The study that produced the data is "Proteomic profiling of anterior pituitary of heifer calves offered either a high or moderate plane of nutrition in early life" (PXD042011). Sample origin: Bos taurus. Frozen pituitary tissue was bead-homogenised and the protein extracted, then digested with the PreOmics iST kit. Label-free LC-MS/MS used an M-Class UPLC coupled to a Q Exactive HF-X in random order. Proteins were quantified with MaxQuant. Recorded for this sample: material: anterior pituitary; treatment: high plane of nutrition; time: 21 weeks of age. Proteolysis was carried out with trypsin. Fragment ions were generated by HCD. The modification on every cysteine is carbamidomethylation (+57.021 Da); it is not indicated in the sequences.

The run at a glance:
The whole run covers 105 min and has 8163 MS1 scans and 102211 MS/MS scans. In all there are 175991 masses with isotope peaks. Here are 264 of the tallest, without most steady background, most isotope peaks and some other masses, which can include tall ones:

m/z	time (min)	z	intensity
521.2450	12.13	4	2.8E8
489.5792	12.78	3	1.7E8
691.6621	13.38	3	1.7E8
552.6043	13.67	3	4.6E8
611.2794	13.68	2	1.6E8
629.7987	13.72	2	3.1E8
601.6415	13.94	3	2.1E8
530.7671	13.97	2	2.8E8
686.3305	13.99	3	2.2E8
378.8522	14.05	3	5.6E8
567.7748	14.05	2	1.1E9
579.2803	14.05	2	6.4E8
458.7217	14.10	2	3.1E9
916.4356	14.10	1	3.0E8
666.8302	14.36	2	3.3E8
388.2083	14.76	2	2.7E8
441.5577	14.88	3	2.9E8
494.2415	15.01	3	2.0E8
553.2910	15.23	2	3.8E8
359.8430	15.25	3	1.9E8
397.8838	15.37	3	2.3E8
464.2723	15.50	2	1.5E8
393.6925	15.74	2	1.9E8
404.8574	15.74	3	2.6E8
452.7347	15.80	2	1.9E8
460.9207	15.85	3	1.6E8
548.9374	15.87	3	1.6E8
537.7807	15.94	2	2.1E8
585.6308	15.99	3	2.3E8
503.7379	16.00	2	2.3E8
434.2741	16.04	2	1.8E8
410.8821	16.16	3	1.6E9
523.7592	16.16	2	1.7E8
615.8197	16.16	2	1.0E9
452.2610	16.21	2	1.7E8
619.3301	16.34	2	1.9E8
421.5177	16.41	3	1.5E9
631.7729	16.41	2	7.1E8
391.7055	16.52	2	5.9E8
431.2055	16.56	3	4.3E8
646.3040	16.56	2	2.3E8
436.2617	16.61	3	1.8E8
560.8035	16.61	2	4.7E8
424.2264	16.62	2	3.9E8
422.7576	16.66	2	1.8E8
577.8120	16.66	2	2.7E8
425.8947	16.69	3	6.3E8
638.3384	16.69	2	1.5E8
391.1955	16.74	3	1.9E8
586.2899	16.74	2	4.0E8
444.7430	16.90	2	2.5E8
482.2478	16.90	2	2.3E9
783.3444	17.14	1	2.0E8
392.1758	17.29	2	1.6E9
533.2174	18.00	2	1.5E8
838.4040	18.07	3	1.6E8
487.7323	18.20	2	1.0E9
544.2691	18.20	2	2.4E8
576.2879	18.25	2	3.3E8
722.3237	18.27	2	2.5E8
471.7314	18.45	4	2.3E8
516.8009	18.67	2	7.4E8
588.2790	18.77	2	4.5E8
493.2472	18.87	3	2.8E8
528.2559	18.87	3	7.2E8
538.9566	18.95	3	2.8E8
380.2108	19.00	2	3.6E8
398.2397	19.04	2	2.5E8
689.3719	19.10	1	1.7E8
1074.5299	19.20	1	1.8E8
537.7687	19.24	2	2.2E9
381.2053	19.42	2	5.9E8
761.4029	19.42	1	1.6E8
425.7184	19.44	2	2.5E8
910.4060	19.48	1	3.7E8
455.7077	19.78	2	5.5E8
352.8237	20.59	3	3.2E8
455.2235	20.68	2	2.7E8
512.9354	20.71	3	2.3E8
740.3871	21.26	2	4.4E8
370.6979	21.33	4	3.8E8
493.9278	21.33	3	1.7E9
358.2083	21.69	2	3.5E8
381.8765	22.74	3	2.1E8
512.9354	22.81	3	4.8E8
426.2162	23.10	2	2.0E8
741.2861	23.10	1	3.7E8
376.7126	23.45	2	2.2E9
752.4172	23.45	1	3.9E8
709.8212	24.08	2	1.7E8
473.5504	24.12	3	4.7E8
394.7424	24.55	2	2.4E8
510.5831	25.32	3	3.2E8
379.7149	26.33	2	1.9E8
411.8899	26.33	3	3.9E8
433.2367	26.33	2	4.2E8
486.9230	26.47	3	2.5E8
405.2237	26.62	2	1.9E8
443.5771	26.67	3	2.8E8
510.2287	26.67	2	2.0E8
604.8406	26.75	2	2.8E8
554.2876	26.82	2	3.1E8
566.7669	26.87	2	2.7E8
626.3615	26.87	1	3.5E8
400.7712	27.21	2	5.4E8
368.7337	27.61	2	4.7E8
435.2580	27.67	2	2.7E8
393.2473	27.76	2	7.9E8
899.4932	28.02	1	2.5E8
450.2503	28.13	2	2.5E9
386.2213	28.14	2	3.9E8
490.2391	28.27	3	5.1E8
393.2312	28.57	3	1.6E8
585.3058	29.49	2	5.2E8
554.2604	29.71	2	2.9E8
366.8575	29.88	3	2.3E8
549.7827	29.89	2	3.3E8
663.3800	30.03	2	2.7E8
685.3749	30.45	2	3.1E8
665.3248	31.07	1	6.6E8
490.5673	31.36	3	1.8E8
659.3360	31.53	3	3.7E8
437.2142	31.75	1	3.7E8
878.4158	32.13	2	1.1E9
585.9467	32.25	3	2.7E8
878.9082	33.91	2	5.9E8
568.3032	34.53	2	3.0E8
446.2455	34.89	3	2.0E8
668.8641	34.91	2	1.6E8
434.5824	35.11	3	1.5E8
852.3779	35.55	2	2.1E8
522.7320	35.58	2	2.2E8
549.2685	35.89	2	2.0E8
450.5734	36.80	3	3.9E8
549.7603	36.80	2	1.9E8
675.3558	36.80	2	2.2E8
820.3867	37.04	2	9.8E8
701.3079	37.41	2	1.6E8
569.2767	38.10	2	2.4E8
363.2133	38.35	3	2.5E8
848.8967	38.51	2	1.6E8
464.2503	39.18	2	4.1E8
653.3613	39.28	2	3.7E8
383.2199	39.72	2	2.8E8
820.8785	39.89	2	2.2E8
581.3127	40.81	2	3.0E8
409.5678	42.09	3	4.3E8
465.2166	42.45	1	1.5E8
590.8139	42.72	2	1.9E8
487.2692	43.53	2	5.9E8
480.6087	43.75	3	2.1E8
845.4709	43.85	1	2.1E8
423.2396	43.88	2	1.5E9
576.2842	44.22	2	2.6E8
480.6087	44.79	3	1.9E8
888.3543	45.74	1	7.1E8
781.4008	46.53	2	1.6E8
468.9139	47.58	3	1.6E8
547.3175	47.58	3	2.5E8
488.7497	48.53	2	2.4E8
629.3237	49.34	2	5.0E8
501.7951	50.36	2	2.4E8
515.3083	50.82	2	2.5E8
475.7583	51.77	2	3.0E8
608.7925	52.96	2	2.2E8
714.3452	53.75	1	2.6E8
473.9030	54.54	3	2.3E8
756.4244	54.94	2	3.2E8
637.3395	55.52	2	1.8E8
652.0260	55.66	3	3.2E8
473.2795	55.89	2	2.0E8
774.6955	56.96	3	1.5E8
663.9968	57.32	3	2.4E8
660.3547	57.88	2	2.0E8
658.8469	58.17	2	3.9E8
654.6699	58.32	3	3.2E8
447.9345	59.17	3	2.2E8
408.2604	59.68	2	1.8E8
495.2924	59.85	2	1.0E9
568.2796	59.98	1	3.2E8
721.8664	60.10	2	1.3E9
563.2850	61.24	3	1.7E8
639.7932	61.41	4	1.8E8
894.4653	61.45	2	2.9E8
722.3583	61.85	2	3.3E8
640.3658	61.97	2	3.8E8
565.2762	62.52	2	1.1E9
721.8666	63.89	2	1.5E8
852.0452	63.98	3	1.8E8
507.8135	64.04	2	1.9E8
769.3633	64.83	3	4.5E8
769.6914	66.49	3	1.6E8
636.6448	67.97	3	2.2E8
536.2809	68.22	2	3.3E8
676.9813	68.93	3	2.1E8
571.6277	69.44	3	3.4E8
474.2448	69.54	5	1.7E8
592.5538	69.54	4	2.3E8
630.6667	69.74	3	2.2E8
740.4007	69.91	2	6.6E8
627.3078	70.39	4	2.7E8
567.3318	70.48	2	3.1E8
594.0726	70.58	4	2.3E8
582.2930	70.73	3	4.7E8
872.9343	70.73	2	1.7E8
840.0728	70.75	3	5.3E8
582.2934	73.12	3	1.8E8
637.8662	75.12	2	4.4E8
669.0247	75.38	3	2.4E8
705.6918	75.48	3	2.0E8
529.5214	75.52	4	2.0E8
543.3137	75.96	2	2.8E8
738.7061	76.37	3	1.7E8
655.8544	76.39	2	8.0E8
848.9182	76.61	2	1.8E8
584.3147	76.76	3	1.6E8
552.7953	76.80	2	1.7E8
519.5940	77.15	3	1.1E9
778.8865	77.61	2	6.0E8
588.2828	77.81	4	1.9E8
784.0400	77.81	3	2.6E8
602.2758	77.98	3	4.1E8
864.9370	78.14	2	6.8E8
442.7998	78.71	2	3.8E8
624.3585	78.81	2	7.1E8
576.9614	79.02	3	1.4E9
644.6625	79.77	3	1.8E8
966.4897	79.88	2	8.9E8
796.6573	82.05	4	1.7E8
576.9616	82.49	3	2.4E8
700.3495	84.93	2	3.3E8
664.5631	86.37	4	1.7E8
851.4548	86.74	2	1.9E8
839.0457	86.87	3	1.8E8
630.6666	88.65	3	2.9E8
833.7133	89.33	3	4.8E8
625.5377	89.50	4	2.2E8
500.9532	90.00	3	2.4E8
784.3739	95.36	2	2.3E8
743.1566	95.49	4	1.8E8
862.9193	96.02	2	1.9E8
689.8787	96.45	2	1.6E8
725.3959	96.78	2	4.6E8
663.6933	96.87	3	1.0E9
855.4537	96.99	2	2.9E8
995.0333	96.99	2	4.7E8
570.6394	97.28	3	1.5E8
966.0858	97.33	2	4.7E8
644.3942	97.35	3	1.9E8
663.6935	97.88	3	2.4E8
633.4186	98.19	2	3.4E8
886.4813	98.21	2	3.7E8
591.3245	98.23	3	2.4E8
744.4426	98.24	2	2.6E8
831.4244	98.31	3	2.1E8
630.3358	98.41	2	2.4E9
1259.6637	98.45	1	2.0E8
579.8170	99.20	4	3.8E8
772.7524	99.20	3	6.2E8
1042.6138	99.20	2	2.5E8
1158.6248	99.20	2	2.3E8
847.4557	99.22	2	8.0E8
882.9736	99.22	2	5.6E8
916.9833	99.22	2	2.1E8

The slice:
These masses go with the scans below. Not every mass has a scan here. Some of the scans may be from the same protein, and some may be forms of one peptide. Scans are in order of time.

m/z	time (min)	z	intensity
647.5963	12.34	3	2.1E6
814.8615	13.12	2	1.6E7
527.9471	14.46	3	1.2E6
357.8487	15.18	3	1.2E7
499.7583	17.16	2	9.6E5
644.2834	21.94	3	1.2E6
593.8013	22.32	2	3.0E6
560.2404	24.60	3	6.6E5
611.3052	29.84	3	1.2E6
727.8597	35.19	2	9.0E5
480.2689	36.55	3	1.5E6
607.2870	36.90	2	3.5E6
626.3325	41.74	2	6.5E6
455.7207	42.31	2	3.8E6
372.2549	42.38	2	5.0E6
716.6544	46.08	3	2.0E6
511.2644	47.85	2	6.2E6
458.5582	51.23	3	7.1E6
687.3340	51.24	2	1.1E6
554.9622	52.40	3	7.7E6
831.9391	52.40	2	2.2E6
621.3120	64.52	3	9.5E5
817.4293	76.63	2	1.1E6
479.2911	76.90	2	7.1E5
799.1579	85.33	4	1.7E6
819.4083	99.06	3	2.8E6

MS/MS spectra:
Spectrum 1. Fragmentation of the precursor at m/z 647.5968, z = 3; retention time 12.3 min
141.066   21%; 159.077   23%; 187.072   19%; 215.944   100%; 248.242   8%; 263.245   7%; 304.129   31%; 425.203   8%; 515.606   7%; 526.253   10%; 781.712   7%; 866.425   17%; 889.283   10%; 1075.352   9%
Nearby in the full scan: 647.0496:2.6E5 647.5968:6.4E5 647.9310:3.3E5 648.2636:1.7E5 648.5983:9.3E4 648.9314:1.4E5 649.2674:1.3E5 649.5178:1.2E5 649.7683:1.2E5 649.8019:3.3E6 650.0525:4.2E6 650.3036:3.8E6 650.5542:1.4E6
ID: GETSCHQCDPDKYSEK (0.60); none of these (0.40)
From: Endosome-lysosome associated apoptosis and autophagy regulator 1 (ELAPOR1, A0AAA9SZ40), if the peptide is right
Labelled peaks: a2 (159.077) | b2 (187.072) | y7 (866.425) | y4 (526.253) | b9 (1075.352) | y7-NH3(2+) (425.203)

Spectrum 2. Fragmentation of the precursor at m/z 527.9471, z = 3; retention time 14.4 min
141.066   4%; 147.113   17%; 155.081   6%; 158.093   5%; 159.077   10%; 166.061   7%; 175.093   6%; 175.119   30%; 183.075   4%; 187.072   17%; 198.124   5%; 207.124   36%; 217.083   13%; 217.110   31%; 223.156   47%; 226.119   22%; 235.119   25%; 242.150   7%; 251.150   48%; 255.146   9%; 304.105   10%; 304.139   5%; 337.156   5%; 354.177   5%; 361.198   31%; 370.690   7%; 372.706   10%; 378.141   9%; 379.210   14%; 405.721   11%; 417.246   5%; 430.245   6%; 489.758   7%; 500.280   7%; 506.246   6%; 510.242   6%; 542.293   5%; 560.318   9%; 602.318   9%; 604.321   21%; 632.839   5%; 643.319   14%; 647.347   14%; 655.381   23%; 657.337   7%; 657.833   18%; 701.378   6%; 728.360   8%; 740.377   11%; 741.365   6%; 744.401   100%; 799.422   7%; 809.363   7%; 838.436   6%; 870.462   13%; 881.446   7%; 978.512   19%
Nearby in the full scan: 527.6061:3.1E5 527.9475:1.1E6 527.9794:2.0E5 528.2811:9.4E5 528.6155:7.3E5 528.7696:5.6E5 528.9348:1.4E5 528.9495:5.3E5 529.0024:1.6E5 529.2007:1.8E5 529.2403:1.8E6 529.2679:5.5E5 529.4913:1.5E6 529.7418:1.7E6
ID: HLQPQPHPSASGGIR (0.99)
From: Calmodulin regulated spectrin associated protein family member 2 (CAMSAP2, G5E5A1)
Labelled peaks: y8 (744.401) | b2 (251.150) | a2 (223.156) | int. PH-CO (207.124) | b3-H2O (361.198) | y1 (175.119) | int. PH (235.119) | int. QP (226.119) | b5 (604.321) | y10 (978.512) | y13-NH3(2+) (657.833) | y7 (647.347) | b3 (379.210) | int. SA (159.077) | y8(2+) (372.706) | y6 (560.318) | y12(2+) (602.318) | int. LQ (242.150) | y13-H2O(2+) (657.337) | y9 (881.446) | y10(2+) (489.758) | b7 (838.436) | b6 (701.378) | int. QPQ (354.177) | int. QP-CO (198.124) | y1-NH3 (158.093) | int. SA-H2O (141.066)

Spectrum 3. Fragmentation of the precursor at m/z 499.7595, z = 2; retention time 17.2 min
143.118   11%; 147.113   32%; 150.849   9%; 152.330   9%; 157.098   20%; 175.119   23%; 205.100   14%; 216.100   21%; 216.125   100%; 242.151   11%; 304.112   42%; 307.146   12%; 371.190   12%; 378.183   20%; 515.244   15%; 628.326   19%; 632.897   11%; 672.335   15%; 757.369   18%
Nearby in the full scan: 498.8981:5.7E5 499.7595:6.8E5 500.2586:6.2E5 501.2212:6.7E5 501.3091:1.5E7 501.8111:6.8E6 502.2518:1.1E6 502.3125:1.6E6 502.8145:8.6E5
ID: AGLELHACK (0.99)
From: Endosome-lysosome associated apoptosis and autophagy regulator 1 (ELAPOR1, A0AAA9SZ40)
Labelled peaks: y1 (147.113) | y3 (378.183) | y5 (628.326) | y6 (757.369) | y4 (515.244) | y2 (307.146) | b4 (371.190) | b3 (242.151)

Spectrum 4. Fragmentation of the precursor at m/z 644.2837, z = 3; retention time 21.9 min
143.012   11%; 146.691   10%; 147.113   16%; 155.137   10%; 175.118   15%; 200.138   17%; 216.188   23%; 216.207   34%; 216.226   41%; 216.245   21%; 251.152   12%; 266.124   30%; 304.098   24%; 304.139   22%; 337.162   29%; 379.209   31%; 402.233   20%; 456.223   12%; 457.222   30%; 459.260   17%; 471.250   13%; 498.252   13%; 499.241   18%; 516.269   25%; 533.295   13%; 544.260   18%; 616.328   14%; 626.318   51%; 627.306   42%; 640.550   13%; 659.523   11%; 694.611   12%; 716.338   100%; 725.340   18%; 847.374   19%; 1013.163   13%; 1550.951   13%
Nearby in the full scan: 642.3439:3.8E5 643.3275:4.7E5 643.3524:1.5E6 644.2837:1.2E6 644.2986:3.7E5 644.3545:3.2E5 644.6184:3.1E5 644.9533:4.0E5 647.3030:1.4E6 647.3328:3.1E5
ID: AHQPYGAQACMPCGPGTK (0.90)
From: Endosome-lysosome associated apoptosis and autophagy regulator 1 (ELAPOR1, A0AAA9SZ40)
Labelled peaks: y7 (716.338) | b3 (337.162) | y4 (402.233) | y8 (847.374) | b7 (725.340) | y5 (459.260) | y1 (147.113)

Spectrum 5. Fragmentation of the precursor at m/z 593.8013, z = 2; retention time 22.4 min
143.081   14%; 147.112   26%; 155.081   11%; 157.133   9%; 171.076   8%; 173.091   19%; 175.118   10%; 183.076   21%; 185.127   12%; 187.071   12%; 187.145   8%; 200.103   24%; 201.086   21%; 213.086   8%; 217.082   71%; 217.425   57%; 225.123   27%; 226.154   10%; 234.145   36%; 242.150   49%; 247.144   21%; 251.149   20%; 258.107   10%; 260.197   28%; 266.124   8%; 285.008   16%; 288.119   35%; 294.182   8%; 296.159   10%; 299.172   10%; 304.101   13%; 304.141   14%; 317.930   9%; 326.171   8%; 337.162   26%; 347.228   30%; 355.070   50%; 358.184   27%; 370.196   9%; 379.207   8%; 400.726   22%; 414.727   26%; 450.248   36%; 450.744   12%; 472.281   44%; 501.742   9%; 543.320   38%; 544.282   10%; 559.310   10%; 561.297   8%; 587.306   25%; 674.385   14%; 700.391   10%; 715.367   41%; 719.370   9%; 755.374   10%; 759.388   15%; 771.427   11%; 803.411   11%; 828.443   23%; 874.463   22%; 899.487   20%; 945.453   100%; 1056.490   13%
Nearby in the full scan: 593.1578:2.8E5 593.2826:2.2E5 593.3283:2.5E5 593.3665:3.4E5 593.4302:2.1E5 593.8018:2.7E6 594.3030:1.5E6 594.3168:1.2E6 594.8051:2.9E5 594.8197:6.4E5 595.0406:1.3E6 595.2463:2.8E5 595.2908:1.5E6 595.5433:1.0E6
ID: LQGETDAPDLK (0.99)
From: Nidogen-2 (NID2, A7E306)
Labelled peaks: y9 (945.453) | b2 (242.150) | y4 (472.281) | int. GET (288.119) | y2 (260.197) | b2-NH3 (225.123) | y1 (147.112) | y7 (759.388) | y10-NH3 (1056.490) | b3 (299.172) | int. PDL (326.171)

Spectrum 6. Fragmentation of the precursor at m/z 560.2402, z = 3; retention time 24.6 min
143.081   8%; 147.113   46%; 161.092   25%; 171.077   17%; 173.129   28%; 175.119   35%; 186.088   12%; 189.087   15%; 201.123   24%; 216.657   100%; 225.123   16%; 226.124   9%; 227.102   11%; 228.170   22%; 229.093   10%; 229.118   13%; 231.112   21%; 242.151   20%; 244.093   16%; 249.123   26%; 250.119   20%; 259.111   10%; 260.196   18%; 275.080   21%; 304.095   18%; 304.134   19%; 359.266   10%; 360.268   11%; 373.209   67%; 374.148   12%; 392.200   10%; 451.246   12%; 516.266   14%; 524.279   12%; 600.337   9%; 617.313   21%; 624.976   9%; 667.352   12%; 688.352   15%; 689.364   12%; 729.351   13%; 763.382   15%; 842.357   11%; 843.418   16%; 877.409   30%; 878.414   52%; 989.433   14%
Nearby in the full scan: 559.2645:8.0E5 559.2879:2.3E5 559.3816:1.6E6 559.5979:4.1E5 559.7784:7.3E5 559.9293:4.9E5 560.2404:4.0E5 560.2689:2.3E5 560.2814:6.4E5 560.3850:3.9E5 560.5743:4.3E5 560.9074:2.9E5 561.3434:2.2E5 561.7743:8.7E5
ID: NCVDVNECATGFHR (0.90)
From: Nidogen-2 (NID2, A7E306)
Labelled peaks: y1 (175.119) | b2 (275.080) | y5 (617.313) | y6 (688.352) | y4 (516.266) | b3 (374.148)

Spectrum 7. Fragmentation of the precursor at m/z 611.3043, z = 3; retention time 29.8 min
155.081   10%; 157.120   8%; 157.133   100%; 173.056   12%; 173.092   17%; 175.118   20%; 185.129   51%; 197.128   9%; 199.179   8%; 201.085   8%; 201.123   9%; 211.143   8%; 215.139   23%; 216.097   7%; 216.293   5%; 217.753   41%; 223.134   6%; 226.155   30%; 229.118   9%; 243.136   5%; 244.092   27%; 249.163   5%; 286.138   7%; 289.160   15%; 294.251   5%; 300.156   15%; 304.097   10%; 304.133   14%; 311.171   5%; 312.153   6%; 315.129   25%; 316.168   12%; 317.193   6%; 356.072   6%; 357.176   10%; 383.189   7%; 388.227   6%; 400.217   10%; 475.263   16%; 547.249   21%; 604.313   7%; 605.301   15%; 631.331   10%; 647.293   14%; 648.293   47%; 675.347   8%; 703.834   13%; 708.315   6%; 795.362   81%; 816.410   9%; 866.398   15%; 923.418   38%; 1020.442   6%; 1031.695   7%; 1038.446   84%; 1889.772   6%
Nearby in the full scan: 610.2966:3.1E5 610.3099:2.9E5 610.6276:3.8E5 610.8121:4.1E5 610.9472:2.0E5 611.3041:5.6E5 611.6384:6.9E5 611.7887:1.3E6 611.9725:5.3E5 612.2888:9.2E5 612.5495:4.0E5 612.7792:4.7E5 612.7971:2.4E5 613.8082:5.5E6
ID: EAPKIEMSSLDGENRR (0.90)
From: Nidogen-2 (NID2, A7E306)
Labelled peaks: y1 (175.118) | a2 (173.092) | parent-H2O(3+) (605.301) | y11(2+) (647.293) | y12(2+) (703.834) | y5(2+) (316.168) | y14(2+) (816.410) | b2 (201.085) | y3(2+) (223.134)
Apparently also in the isolation window: ALDGAFTEENR (2+), giving b2 (185.129) | y2 (289.160) | b3 (300.156) | b4 (357.176) | y4 (547.249) | y5 (648.293) | y6 (795.362) | y7 (866.398) | y8 (923.418) | y9 (1038.446)

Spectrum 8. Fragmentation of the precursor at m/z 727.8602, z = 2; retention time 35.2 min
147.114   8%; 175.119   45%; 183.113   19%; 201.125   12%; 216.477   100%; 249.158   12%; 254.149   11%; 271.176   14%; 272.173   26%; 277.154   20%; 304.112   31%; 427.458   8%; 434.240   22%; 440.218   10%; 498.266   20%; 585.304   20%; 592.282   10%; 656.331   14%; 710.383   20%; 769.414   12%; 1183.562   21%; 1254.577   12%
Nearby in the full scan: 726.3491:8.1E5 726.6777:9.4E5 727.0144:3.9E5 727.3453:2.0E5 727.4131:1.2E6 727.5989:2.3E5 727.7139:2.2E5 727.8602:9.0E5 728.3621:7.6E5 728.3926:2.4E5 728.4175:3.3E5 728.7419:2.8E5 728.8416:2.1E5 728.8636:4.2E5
ID: ISAPDSDLASPEPR (0.99)
From: Nidogen-2 (NID2, A7E306)
Labelled peaks: y1 (175.119) | y2 (272.173) | b12 (1183.562) | y5 (585.304) | y4 (498.266) | b2-H2O (183.113) | y6 (656.331) | y7 (769.414) | b2 (201.125) | y12 (1254.577) | b3-H2O (254.149) | y11(2+) (592.282)

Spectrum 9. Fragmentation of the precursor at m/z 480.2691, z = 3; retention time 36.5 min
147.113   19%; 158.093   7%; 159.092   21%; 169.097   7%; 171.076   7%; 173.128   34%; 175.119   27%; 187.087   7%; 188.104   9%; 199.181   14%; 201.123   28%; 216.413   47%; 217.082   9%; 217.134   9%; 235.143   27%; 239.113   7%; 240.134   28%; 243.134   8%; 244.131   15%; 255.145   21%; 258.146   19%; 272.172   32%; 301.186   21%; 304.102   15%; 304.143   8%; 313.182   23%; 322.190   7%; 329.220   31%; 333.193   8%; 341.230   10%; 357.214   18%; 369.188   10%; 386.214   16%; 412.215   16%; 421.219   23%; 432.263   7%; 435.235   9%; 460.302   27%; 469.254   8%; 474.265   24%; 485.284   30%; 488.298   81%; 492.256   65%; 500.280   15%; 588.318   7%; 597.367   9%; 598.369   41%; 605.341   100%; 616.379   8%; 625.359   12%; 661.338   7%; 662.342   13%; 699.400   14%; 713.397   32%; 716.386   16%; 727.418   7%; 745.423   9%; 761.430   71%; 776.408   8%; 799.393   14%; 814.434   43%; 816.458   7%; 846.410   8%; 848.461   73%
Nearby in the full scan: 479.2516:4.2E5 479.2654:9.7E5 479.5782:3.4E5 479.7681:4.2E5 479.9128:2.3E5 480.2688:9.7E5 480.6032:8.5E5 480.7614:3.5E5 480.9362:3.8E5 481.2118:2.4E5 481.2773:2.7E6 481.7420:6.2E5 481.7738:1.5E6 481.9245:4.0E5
ID: RALFHTDLVNPR (0.99)
From: Nidogen-2 (NID2, A7E306)
Labelled peaks: b4 (488.298) | y7 (814.434) | y5 (598.369) | y6 (713.397) | y2 (272.172) | y4 (485.284) | y1 (175.119) | a4 (460.302) | parent-H2O(3+) (474.265) | b7(2+) (421.219) | b5(2+) (313.182) | y2-NH3 (255.145) | b7-H2O(2+) (412.215) | y3 (386.214) | b5 (625.359) | b3 (341.230) | y3-NH3 (369.188) | a5 (597.367) | b8-NH3(2+) (469.254) | y1-NH3 (158.093)

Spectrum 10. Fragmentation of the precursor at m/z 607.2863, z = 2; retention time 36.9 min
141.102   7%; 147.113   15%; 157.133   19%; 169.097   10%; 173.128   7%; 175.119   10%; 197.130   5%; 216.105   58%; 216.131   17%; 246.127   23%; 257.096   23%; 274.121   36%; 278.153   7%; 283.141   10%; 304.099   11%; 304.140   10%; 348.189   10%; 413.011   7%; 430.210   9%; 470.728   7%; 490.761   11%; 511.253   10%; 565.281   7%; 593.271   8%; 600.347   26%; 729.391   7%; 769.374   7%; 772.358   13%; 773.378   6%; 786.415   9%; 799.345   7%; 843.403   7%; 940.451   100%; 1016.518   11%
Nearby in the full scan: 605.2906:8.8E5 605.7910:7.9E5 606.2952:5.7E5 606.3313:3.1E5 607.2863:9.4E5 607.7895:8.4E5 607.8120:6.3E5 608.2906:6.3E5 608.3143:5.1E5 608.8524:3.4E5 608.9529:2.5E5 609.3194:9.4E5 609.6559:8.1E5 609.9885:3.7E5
ID: LCPANFYSNK (0.99)
From: Endosome-lysosome associated apoptosis and autophagy regulator 1 (ELAPOR1, A0AAA9SZ40)
Labelled peaks: y8 (940.451) | b2 (274.121) | a2 (246.127) | y1 (147.113) | y6 (772.358) | int. PA (169.097) | y3 (348.189) | int. PAN (283.141) | y4 (511.253) | int. PANF (430.210) | int. PANFY (593.271) | int. PA-CO (141.102) | y8(2+) (470.728) | y7 (843.403)

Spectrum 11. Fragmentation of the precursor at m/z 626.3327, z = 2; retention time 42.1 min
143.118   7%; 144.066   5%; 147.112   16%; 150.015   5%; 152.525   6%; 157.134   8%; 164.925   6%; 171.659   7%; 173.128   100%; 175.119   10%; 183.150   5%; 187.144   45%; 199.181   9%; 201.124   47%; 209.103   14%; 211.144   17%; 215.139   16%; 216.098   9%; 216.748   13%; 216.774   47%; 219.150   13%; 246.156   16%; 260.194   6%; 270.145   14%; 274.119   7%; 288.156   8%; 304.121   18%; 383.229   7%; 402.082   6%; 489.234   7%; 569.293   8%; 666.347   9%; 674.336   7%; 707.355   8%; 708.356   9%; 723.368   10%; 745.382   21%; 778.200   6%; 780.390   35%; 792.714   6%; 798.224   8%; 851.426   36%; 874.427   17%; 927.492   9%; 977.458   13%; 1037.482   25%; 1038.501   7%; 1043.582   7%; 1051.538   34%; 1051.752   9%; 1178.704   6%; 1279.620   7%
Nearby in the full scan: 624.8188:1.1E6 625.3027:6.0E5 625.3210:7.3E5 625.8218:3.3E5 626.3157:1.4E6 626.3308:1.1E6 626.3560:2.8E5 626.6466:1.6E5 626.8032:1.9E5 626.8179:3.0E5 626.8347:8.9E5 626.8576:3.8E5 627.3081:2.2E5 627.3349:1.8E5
ID: TVSLAGGPSFTSK (0.99)
From: Endosome-lysosome associated apoptosis and autophagy regulator 1 (ELAPOR1, A0AAA9SZ40)
Labelled peaks: a2 (173.128) | b2 (201.124) | y9 (851.426) | y8 (780.390) | y11 (1051.538) | y1 (147.112) | b3-H2O (270.145) | y7 (723.368) | y6 (666.347) | y5 (569.293) | b3 (288.156) | b4-H2O (383.229)

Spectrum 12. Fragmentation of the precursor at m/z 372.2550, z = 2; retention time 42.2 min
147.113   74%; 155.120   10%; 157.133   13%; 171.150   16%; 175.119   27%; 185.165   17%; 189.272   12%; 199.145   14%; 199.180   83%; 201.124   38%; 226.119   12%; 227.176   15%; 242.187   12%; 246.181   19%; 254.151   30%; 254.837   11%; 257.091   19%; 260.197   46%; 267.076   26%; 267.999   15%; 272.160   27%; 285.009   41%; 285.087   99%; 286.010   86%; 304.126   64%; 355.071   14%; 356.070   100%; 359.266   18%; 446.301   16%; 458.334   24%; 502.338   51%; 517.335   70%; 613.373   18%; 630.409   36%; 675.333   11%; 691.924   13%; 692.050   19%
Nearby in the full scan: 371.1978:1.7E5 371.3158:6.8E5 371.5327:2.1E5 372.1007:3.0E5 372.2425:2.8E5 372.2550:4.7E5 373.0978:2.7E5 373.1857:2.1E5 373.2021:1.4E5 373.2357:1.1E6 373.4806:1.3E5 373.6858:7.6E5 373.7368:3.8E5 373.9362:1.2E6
ID: LLASLVK (0.95)
From: Transcription intermediary factor 1-beta (TRIM28, E1BJG5)
Labelled peaks: a2 (199.180) | y1 (147.113) | y5 (517.335) | int. LAS-H2O (254.151) | int. LAS (272.160) | y2 (246.181) | y3 (359.266) | y4 (446.301) | b2 (227.176)

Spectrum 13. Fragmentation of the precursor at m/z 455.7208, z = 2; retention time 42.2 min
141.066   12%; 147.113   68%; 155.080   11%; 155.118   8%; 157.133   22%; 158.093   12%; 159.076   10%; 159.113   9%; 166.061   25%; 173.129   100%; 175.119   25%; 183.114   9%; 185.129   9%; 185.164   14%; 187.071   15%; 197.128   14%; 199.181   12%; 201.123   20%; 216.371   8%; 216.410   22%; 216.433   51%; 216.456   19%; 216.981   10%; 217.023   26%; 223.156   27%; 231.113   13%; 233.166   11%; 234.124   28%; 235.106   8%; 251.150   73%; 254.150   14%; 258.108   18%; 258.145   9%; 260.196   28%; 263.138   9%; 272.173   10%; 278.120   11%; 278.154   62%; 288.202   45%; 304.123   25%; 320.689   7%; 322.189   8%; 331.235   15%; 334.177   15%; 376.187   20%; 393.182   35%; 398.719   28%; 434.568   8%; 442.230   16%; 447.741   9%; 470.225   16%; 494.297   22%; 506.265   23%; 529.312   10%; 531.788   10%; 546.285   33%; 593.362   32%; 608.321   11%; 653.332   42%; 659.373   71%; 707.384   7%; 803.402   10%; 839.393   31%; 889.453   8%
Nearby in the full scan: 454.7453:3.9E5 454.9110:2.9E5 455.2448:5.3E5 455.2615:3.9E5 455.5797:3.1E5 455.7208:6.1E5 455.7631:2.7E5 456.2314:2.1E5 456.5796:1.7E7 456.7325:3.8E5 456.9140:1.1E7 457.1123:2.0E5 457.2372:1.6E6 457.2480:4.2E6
ID: AGEFLDMK (0.99)
From: Endosome-lysosome associated apoptosis and autophagy regulator 1 (ELAPOR1, A0AAA9SZ40)
Labelled peaks: y1 (147.113) | y2 (278.154) | y5 (653.332) | y3 (393.182) | y7 (839.393) | y4 (506.265) | b3 (258.108)

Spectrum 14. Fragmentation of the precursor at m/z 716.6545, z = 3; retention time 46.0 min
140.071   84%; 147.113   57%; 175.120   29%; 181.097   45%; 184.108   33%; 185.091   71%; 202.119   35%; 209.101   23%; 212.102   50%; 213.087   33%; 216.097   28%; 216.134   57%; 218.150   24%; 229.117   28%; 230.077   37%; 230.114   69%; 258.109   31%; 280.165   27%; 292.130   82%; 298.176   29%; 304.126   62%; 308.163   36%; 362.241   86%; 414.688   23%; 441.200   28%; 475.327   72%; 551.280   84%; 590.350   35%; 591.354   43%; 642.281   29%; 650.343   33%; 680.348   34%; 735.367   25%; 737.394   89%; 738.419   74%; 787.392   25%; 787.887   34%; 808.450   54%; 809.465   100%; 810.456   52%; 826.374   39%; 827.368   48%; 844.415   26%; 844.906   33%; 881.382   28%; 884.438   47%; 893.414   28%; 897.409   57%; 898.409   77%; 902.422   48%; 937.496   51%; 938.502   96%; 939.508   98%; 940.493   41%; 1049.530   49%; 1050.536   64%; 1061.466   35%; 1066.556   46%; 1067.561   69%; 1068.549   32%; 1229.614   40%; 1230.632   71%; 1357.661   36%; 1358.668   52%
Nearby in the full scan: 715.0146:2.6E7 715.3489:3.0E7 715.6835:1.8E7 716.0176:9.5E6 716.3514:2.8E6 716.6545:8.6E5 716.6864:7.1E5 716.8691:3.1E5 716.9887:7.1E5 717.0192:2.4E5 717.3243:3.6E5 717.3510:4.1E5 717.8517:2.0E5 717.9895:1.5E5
ID: IHSLCYNDCTFSVSTSTR (0.60); none of these (0.40)
From: Endosome-lysosome associated apoptosis and autophagy regulator 1 (ELAPOR1, A0AAA9SZ40), if the peptide is right
Labelled peaks: y5 (551.280) | y8 (884.438) | y6 (650.343) | y1 (175.120)

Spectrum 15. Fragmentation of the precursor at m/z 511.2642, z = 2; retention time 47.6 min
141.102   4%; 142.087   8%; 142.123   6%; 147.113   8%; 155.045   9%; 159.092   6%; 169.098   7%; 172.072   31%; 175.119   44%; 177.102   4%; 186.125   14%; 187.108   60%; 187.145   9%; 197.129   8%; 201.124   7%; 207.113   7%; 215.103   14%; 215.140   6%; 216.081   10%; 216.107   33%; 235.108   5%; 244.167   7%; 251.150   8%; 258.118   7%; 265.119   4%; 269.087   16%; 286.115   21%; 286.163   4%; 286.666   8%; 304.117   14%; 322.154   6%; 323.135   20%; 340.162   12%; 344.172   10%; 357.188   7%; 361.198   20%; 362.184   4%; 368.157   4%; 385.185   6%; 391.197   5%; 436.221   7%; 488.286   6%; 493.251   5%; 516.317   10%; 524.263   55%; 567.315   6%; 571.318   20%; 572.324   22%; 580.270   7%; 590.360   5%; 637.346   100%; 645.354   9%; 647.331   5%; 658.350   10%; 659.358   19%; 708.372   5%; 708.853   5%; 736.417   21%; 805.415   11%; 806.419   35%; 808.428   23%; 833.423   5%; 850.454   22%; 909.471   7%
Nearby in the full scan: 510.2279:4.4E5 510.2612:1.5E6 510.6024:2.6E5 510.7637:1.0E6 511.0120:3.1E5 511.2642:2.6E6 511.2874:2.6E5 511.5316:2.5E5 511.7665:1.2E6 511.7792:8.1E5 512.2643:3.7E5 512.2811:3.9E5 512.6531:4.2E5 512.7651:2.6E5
ID: GNNVLYWR (0.99)
From: Endosome-lysosome associated apoptosis and autophagy regulator 1 (ELAPOR1, A0AAA9SZ40)
Labelled peaks: y4 (637.346) | y3 (524.263) | y1 (175.119) | b2 (172.072) | y6 (850.454) | b3 (286.115) | y5 (736.417) | y2 (361.198) | b3-NH3 (269.087) | y2-NH3 (344.172) | b2-NH3 (155.045) | a4 (357.188) | a3 (258.118) | b4 (385.185) | Imm-W (159.092) | b4-NH3 (368.157)

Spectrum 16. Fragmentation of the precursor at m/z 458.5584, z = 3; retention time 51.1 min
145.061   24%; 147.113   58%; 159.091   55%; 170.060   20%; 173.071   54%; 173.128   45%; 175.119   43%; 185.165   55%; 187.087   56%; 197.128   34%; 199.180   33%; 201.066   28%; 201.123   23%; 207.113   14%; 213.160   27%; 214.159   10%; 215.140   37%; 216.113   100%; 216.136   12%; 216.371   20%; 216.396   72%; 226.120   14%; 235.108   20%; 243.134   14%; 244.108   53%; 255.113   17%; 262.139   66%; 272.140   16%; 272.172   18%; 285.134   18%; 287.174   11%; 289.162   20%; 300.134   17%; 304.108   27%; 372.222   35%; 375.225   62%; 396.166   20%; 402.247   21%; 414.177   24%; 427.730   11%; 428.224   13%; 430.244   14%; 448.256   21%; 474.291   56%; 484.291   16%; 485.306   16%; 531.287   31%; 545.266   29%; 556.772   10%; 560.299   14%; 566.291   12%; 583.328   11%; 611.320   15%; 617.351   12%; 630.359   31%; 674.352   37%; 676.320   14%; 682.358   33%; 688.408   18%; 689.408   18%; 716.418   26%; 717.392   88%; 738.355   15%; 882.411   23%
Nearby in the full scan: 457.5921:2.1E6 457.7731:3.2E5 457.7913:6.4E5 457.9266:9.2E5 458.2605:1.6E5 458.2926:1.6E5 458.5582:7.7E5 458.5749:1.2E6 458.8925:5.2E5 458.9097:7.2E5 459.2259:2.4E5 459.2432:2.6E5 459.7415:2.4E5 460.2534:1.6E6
ID: GWEFHSVELNR (0.99)
From: Endosome-lysosome associated apoptosis and autophagy regulator 1 (ELAPOR1, A0AAA9SZ40)
Labelled peaks: a2 (216.113) | y6 (717.392) | Imm-W (159.091) | b2 (244.108) | y1 (175.119) | y4 (531.287) | y5 (630.359) | int. EFH (414.177) | y3 (402.247) | int. EFH-H2O (396.166) | y2 (289.162) | y2-NH3 (272.140) | y7(2+) (427.730) | y9-H2O(2+) (556.772)

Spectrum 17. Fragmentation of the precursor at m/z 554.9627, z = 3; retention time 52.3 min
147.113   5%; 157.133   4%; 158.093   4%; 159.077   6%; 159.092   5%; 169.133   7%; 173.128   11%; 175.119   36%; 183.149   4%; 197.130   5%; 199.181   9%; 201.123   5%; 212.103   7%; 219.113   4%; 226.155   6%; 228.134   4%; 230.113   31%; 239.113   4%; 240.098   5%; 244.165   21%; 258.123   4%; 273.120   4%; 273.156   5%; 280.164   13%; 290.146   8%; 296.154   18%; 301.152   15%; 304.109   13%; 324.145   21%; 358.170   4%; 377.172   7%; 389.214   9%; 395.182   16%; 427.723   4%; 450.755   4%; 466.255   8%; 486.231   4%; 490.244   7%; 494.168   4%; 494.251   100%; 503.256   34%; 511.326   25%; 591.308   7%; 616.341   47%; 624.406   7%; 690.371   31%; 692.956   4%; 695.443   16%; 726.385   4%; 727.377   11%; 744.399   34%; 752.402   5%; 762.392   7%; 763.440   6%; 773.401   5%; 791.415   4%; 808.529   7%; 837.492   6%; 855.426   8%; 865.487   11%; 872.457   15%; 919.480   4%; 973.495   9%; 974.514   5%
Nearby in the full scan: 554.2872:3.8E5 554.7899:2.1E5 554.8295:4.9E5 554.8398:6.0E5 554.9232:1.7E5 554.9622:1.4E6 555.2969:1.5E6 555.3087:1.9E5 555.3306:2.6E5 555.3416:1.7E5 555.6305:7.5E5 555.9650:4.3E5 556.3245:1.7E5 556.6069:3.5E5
ID: HWAVPVTQQLNVDR (0.99)
From: Nidogen-2 (NID2, A7E306)
Labelled peaks: b4 (494.251) | y5 (616.341) | y1 (175.119) | y6 (744.399) | y4 (503.256) | b6 (690.371) | b2 (324.145) | b5(2+) (296.154) | b3 (395.182) | y7 (872.457) | int. VT-CO (173.128) | y6-NH3 (727.377) | y3 (389.214) | y2 (290.146) | a4 (466.255) | y7-NH3 (855.426) | b3-H2O (377.172) | b5 (591.308) | int. VP-CO (169.133) | int. VP (197.130) | b7-H2O (773.401) | int. VT (201.123) | Imm-W (159.092) | y4-NH3 (486.231) | y1-NH3 (158.093) | y6-H2O (726.385) | b7 (791.415) | y2-NH3 (273.120) | int. LN (228.134) | int. WA (258.123) | y7-H2O(2+) (427.723) | b8 (919.480) | int. TQQ (358.170)
Apparently also in the isolation window: SAAAIALPPVAK (2+), giving y1 (147.113) | b2 (159.077) | b3 (230.113) | b4 (301.152) | y5 (511.326) | y6 (624.406) | y7 (695.443) | y8 (808.529)

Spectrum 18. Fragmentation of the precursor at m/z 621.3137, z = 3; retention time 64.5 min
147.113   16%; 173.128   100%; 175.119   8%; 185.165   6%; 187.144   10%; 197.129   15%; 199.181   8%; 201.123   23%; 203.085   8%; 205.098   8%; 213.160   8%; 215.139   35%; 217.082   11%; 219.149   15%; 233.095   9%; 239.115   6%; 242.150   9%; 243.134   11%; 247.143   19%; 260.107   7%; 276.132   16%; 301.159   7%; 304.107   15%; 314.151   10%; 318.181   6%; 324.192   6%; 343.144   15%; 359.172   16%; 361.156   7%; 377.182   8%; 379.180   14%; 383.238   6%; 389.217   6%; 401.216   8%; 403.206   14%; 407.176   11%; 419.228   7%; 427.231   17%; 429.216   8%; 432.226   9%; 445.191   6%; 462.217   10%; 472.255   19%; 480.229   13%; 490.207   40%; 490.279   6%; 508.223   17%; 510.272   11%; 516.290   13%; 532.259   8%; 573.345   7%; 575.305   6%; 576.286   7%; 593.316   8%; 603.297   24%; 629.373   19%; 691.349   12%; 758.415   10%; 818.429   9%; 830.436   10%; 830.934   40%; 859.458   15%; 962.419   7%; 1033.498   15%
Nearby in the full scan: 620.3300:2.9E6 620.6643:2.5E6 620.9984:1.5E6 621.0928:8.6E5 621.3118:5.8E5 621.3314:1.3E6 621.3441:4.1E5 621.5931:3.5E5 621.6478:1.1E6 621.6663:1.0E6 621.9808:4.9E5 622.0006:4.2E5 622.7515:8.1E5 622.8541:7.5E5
ID: AHTQALSMYTELLNNR (0.90)
From: Small ribosomal subunit protein mS39 (PTCD3, Q2KI62)
Labelled peaks: y5 (629.373) | y7 (859.458) | y3 (403.206) | y4 (516.290) | b7-H2O (691.349) | y6 (758.415) | y1 (175.119)

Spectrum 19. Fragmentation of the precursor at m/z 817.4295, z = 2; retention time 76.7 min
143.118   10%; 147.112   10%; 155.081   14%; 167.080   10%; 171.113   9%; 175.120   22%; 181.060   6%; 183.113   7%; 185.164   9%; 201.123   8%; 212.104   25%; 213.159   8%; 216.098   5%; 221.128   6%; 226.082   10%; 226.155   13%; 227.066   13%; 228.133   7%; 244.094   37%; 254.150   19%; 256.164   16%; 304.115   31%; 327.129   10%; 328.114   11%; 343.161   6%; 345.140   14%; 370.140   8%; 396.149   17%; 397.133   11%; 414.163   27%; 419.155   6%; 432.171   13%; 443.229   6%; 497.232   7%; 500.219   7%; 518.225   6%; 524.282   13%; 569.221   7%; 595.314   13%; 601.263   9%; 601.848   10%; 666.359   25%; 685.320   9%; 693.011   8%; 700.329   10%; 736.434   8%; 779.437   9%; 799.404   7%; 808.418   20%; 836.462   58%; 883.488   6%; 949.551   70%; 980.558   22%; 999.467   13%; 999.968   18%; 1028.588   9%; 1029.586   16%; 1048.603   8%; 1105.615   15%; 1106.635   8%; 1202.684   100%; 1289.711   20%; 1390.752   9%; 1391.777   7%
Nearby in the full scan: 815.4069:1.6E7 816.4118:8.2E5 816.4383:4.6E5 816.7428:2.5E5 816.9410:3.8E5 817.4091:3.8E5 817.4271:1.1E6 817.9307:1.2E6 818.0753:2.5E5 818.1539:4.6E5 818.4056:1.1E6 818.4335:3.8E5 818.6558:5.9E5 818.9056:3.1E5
ID: QDTSPGVLGLAASYVR (0.99)
From: Nidogen-2 (NID2, A7E306)
Labelled peaks: y12 (1202.684) | y9 (949.551) | y8 (836.462) | b2 (244.094) | int. DTS (304.115) | b4-H2O (414.163) | y6 (666.359) | y1 (175.120) | y13 (1289.711) | parent-H2O(2+) (808.418) | int. PGV (254.150) | int. LAA (256.164) | y11 (1105.615) | b3 (345.140) | int. PG (155.081) | y5 (595.314) | y4 (524.282) | b2-NH3 (227.066) | b4 (432.171) | b3-NH3 (328.114) | int. LG-CO (143.118) | y12(2+) (601.848) | b3-H2O (327.129) | b2-H2O (226.082) | int. VL-CO (185.164) | b7 (685.320) | y7 (779.437) | y14 (1390.752) | int. LG (171.113) | int. VL (213.159) | y10 (1048.603) | b6-NH3 (569.221) | int. TSPG (343.161) | a2 (216.098)

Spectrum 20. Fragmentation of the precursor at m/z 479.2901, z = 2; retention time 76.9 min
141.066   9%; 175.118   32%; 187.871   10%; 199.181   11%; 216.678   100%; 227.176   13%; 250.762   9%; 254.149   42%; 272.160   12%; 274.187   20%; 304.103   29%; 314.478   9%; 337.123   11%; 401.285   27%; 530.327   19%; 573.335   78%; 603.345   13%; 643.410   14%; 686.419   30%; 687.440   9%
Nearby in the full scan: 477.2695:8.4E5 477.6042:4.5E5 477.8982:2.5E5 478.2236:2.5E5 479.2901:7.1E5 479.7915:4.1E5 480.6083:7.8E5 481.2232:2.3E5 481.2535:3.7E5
ID: GTLLGDILR (0.98)
From: Protein arginine methyltransferase NDUFAF7, mitochondrial (NDUFAF7, Q2KHV5)
Labelled peaks: y5 (573.335) | b3-H2O (254.149) | y1 (175.118) | y6 (686.419) | y3 (401.285) | int. LL (227.176) | b3 (272.160) | int. LL-CO (199.181) | b2-H2O (141.066)

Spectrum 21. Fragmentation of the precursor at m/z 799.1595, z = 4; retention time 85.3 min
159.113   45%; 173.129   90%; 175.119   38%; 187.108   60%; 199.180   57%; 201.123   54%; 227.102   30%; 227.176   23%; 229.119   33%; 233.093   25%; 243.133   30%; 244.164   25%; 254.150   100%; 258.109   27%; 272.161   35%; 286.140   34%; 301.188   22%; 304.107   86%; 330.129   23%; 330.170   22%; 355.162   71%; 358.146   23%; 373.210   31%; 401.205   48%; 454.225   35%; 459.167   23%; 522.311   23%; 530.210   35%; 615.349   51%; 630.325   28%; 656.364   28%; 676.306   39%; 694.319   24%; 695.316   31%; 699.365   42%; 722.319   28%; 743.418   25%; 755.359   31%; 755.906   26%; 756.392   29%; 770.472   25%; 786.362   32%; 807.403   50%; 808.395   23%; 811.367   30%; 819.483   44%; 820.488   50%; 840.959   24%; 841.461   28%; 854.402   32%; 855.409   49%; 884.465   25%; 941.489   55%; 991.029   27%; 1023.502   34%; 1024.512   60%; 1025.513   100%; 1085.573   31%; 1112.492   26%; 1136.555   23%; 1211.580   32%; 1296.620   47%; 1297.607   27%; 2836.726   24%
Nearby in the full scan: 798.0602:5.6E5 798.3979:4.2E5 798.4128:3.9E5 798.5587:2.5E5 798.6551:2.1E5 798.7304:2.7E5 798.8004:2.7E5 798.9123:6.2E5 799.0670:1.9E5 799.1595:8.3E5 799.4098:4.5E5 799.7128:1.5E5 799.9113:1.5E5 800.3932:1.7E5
ID: ASLEPGAEPEMVVNSGLISPEGLAIDHFRR isolated at M+2 (0.90)
From: Nidogen-2 (NID2, A7E306)
Labelled peaks: b3-H2O (254.150) | int. EPGA (355.162) | y17(2+) (941.489) | y4 (615.349) | b4 (401.205) | y12(2+) (699.365) | y1 (175.119) | b3 (272.161) | b12 (1211.580) | a4 (373.210) | b8 (755.359) | y15(2+) iso1 (841.461) | y18(2+) (991.029) | int. GAE (258.109) | b11 (1112.492) | y13(2+) (755.906) | y16(2+) (884.465) | a3 (244.164) | y15(2+) (840.959)

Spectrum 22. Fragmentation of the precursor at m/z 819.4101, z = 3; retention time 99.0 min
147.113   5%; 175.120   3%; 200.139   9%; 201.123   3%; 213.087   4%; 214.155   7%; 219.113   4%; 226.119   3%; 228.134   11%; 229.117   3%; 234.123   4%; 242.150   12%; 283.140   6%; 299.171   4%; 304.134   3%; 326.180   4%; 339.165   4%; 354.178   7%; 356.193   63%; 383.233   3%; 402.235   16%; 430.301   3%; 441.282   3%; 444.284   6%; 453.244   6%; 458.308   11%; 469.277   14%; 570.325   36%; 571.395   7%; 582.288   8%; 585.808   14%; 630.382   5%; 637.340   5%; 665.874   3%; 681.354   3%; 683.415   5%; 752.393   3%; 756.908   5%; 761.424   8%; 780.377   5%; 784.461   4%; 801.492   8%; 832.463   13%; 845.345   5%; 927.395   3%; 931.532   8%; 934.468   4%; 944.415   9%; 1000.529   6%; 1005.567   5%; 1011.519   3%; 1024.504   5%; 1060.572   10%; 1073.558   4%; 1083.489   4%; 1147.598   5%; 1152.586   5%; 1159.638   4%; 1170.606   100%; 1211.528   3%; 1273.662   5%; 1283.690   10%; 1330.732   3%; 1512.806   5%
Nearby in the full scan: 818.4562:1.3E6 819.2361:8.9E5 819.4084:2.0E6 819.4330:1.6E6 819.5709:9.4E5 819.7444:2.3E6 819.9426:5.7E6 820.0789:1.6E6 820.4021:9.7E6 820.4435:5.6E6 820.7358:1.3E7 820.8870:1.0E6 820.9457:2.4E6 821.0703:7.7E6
ID: NAIDDGCVVPGAGAVEVAMAEALVK (0.90)
From: T-complex protein 1 subunit zeta (CCT6A, Q3MHL7)
Labelled peaks: y8 (832.463) | y10 (1060.572) | b9 (944.415) | y7 (761.424) | y9 (931.532) | y6 (630.382) | y16(2+) (756.908) | y1 (147.113) | b8 (845.345) | y16 (1512.806) | b3 (299.171) | y11 (1159.638) | b9-NH3 (927.395) | y4 (430.301)
Apparently also in the isolation window: NLQIPPEDLIDMLK (2+), giving b2 (228.134) | b3 (356.193) | b4 (469.277) | y9 (1073.558) | y10 (1170.606) | y11 (1283.690)

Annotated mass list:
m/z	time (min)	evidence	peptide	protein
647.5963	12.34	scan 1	GETSCHQCDPDKYSEK (uncertain)	ELAPOR1, if the peptide is right
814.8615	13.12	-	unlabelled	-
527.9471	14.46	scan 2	HLQPQPHPSASGGIR	CAMSAP2
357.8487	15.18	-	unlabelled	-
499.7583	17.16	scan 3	AGLELHACK	ELAPOR1
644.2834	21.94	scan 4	AHQPYGAQACMPCGPGTK	ELAPOR1
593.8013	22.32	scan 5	LQGETDAPDLK	NID2
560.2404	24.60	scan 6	NCVDVNECATGFHR	NID2
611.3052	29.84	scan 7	EAPKIEMSSLDGENRR	NID2
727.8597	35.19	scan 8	ISAPDSDLASPEPR	NID2
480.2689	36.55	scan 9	RALFHTDLVNPR	NID2
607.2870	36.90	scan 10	LCPANFYSNK	ELAPOR1
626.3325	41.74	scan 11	TVSLAGGPSFTSK	ELAPOR1
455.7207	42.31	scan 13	AGEFLDMK	ELAPOR1
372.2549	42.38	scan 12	LLASLVK	TRIM28
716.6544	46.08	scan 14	IHSLCYNDCTFSVSTSTR (uncertain)	ELAPOR1, if the peptide is right
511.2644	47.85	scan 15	GNNVLYWR	ELAPOR1
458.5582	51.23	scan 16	GWEFHSVELNR	ELAPOR1
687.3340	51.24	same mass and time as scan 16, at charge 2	GWEFHSVELNR	ELAPOR1
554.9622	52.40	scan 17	HWAVPVTQQLNVDR	NID2
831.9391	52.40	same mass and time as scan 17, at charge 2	HWAVPVTQQLNVDR	NID2
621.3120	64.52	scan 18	AHTQALSMYTELLNNR	PTCD3
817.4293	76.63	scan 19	QDTSPGVLGLAASYVR	NID2
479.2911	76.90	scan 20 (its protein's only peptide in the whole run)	GTLLGDILR	NDUFAF7 (rests on one peptide)
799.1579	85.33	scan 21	ASLEPGAEPEMVVNSGLISPEGLAIDHFRR isolated at M+2	NID2
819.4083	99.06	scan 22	NAIDDGCVVPGAGAVEVAMAEALVK	CCT6A

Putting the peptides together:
- Scans 3, 4, 10, 11, 13, 15 and 16: 7 peptides of Endosome-lysosome associated apoptosis and autophagy regulator 1 (ELAPOR1, A0AAA9SZ40). These scans cover residues 42-50, 97-104, 227-245, 294-303, 622-639 and 672-684 of its 1006 residues. Scans 1 and 14 may belong here too.
- Scans 5, 6, 7, 8, 9, 17, 19 and 21: 8 peptides of Nidogen-2 (NID2, A7E306). These scans cover residues 126-141, 352-365, 388-398, 724-737, 807-820, 1100-1129, 1152-1163 and 1182-1197 of its 1305 residues.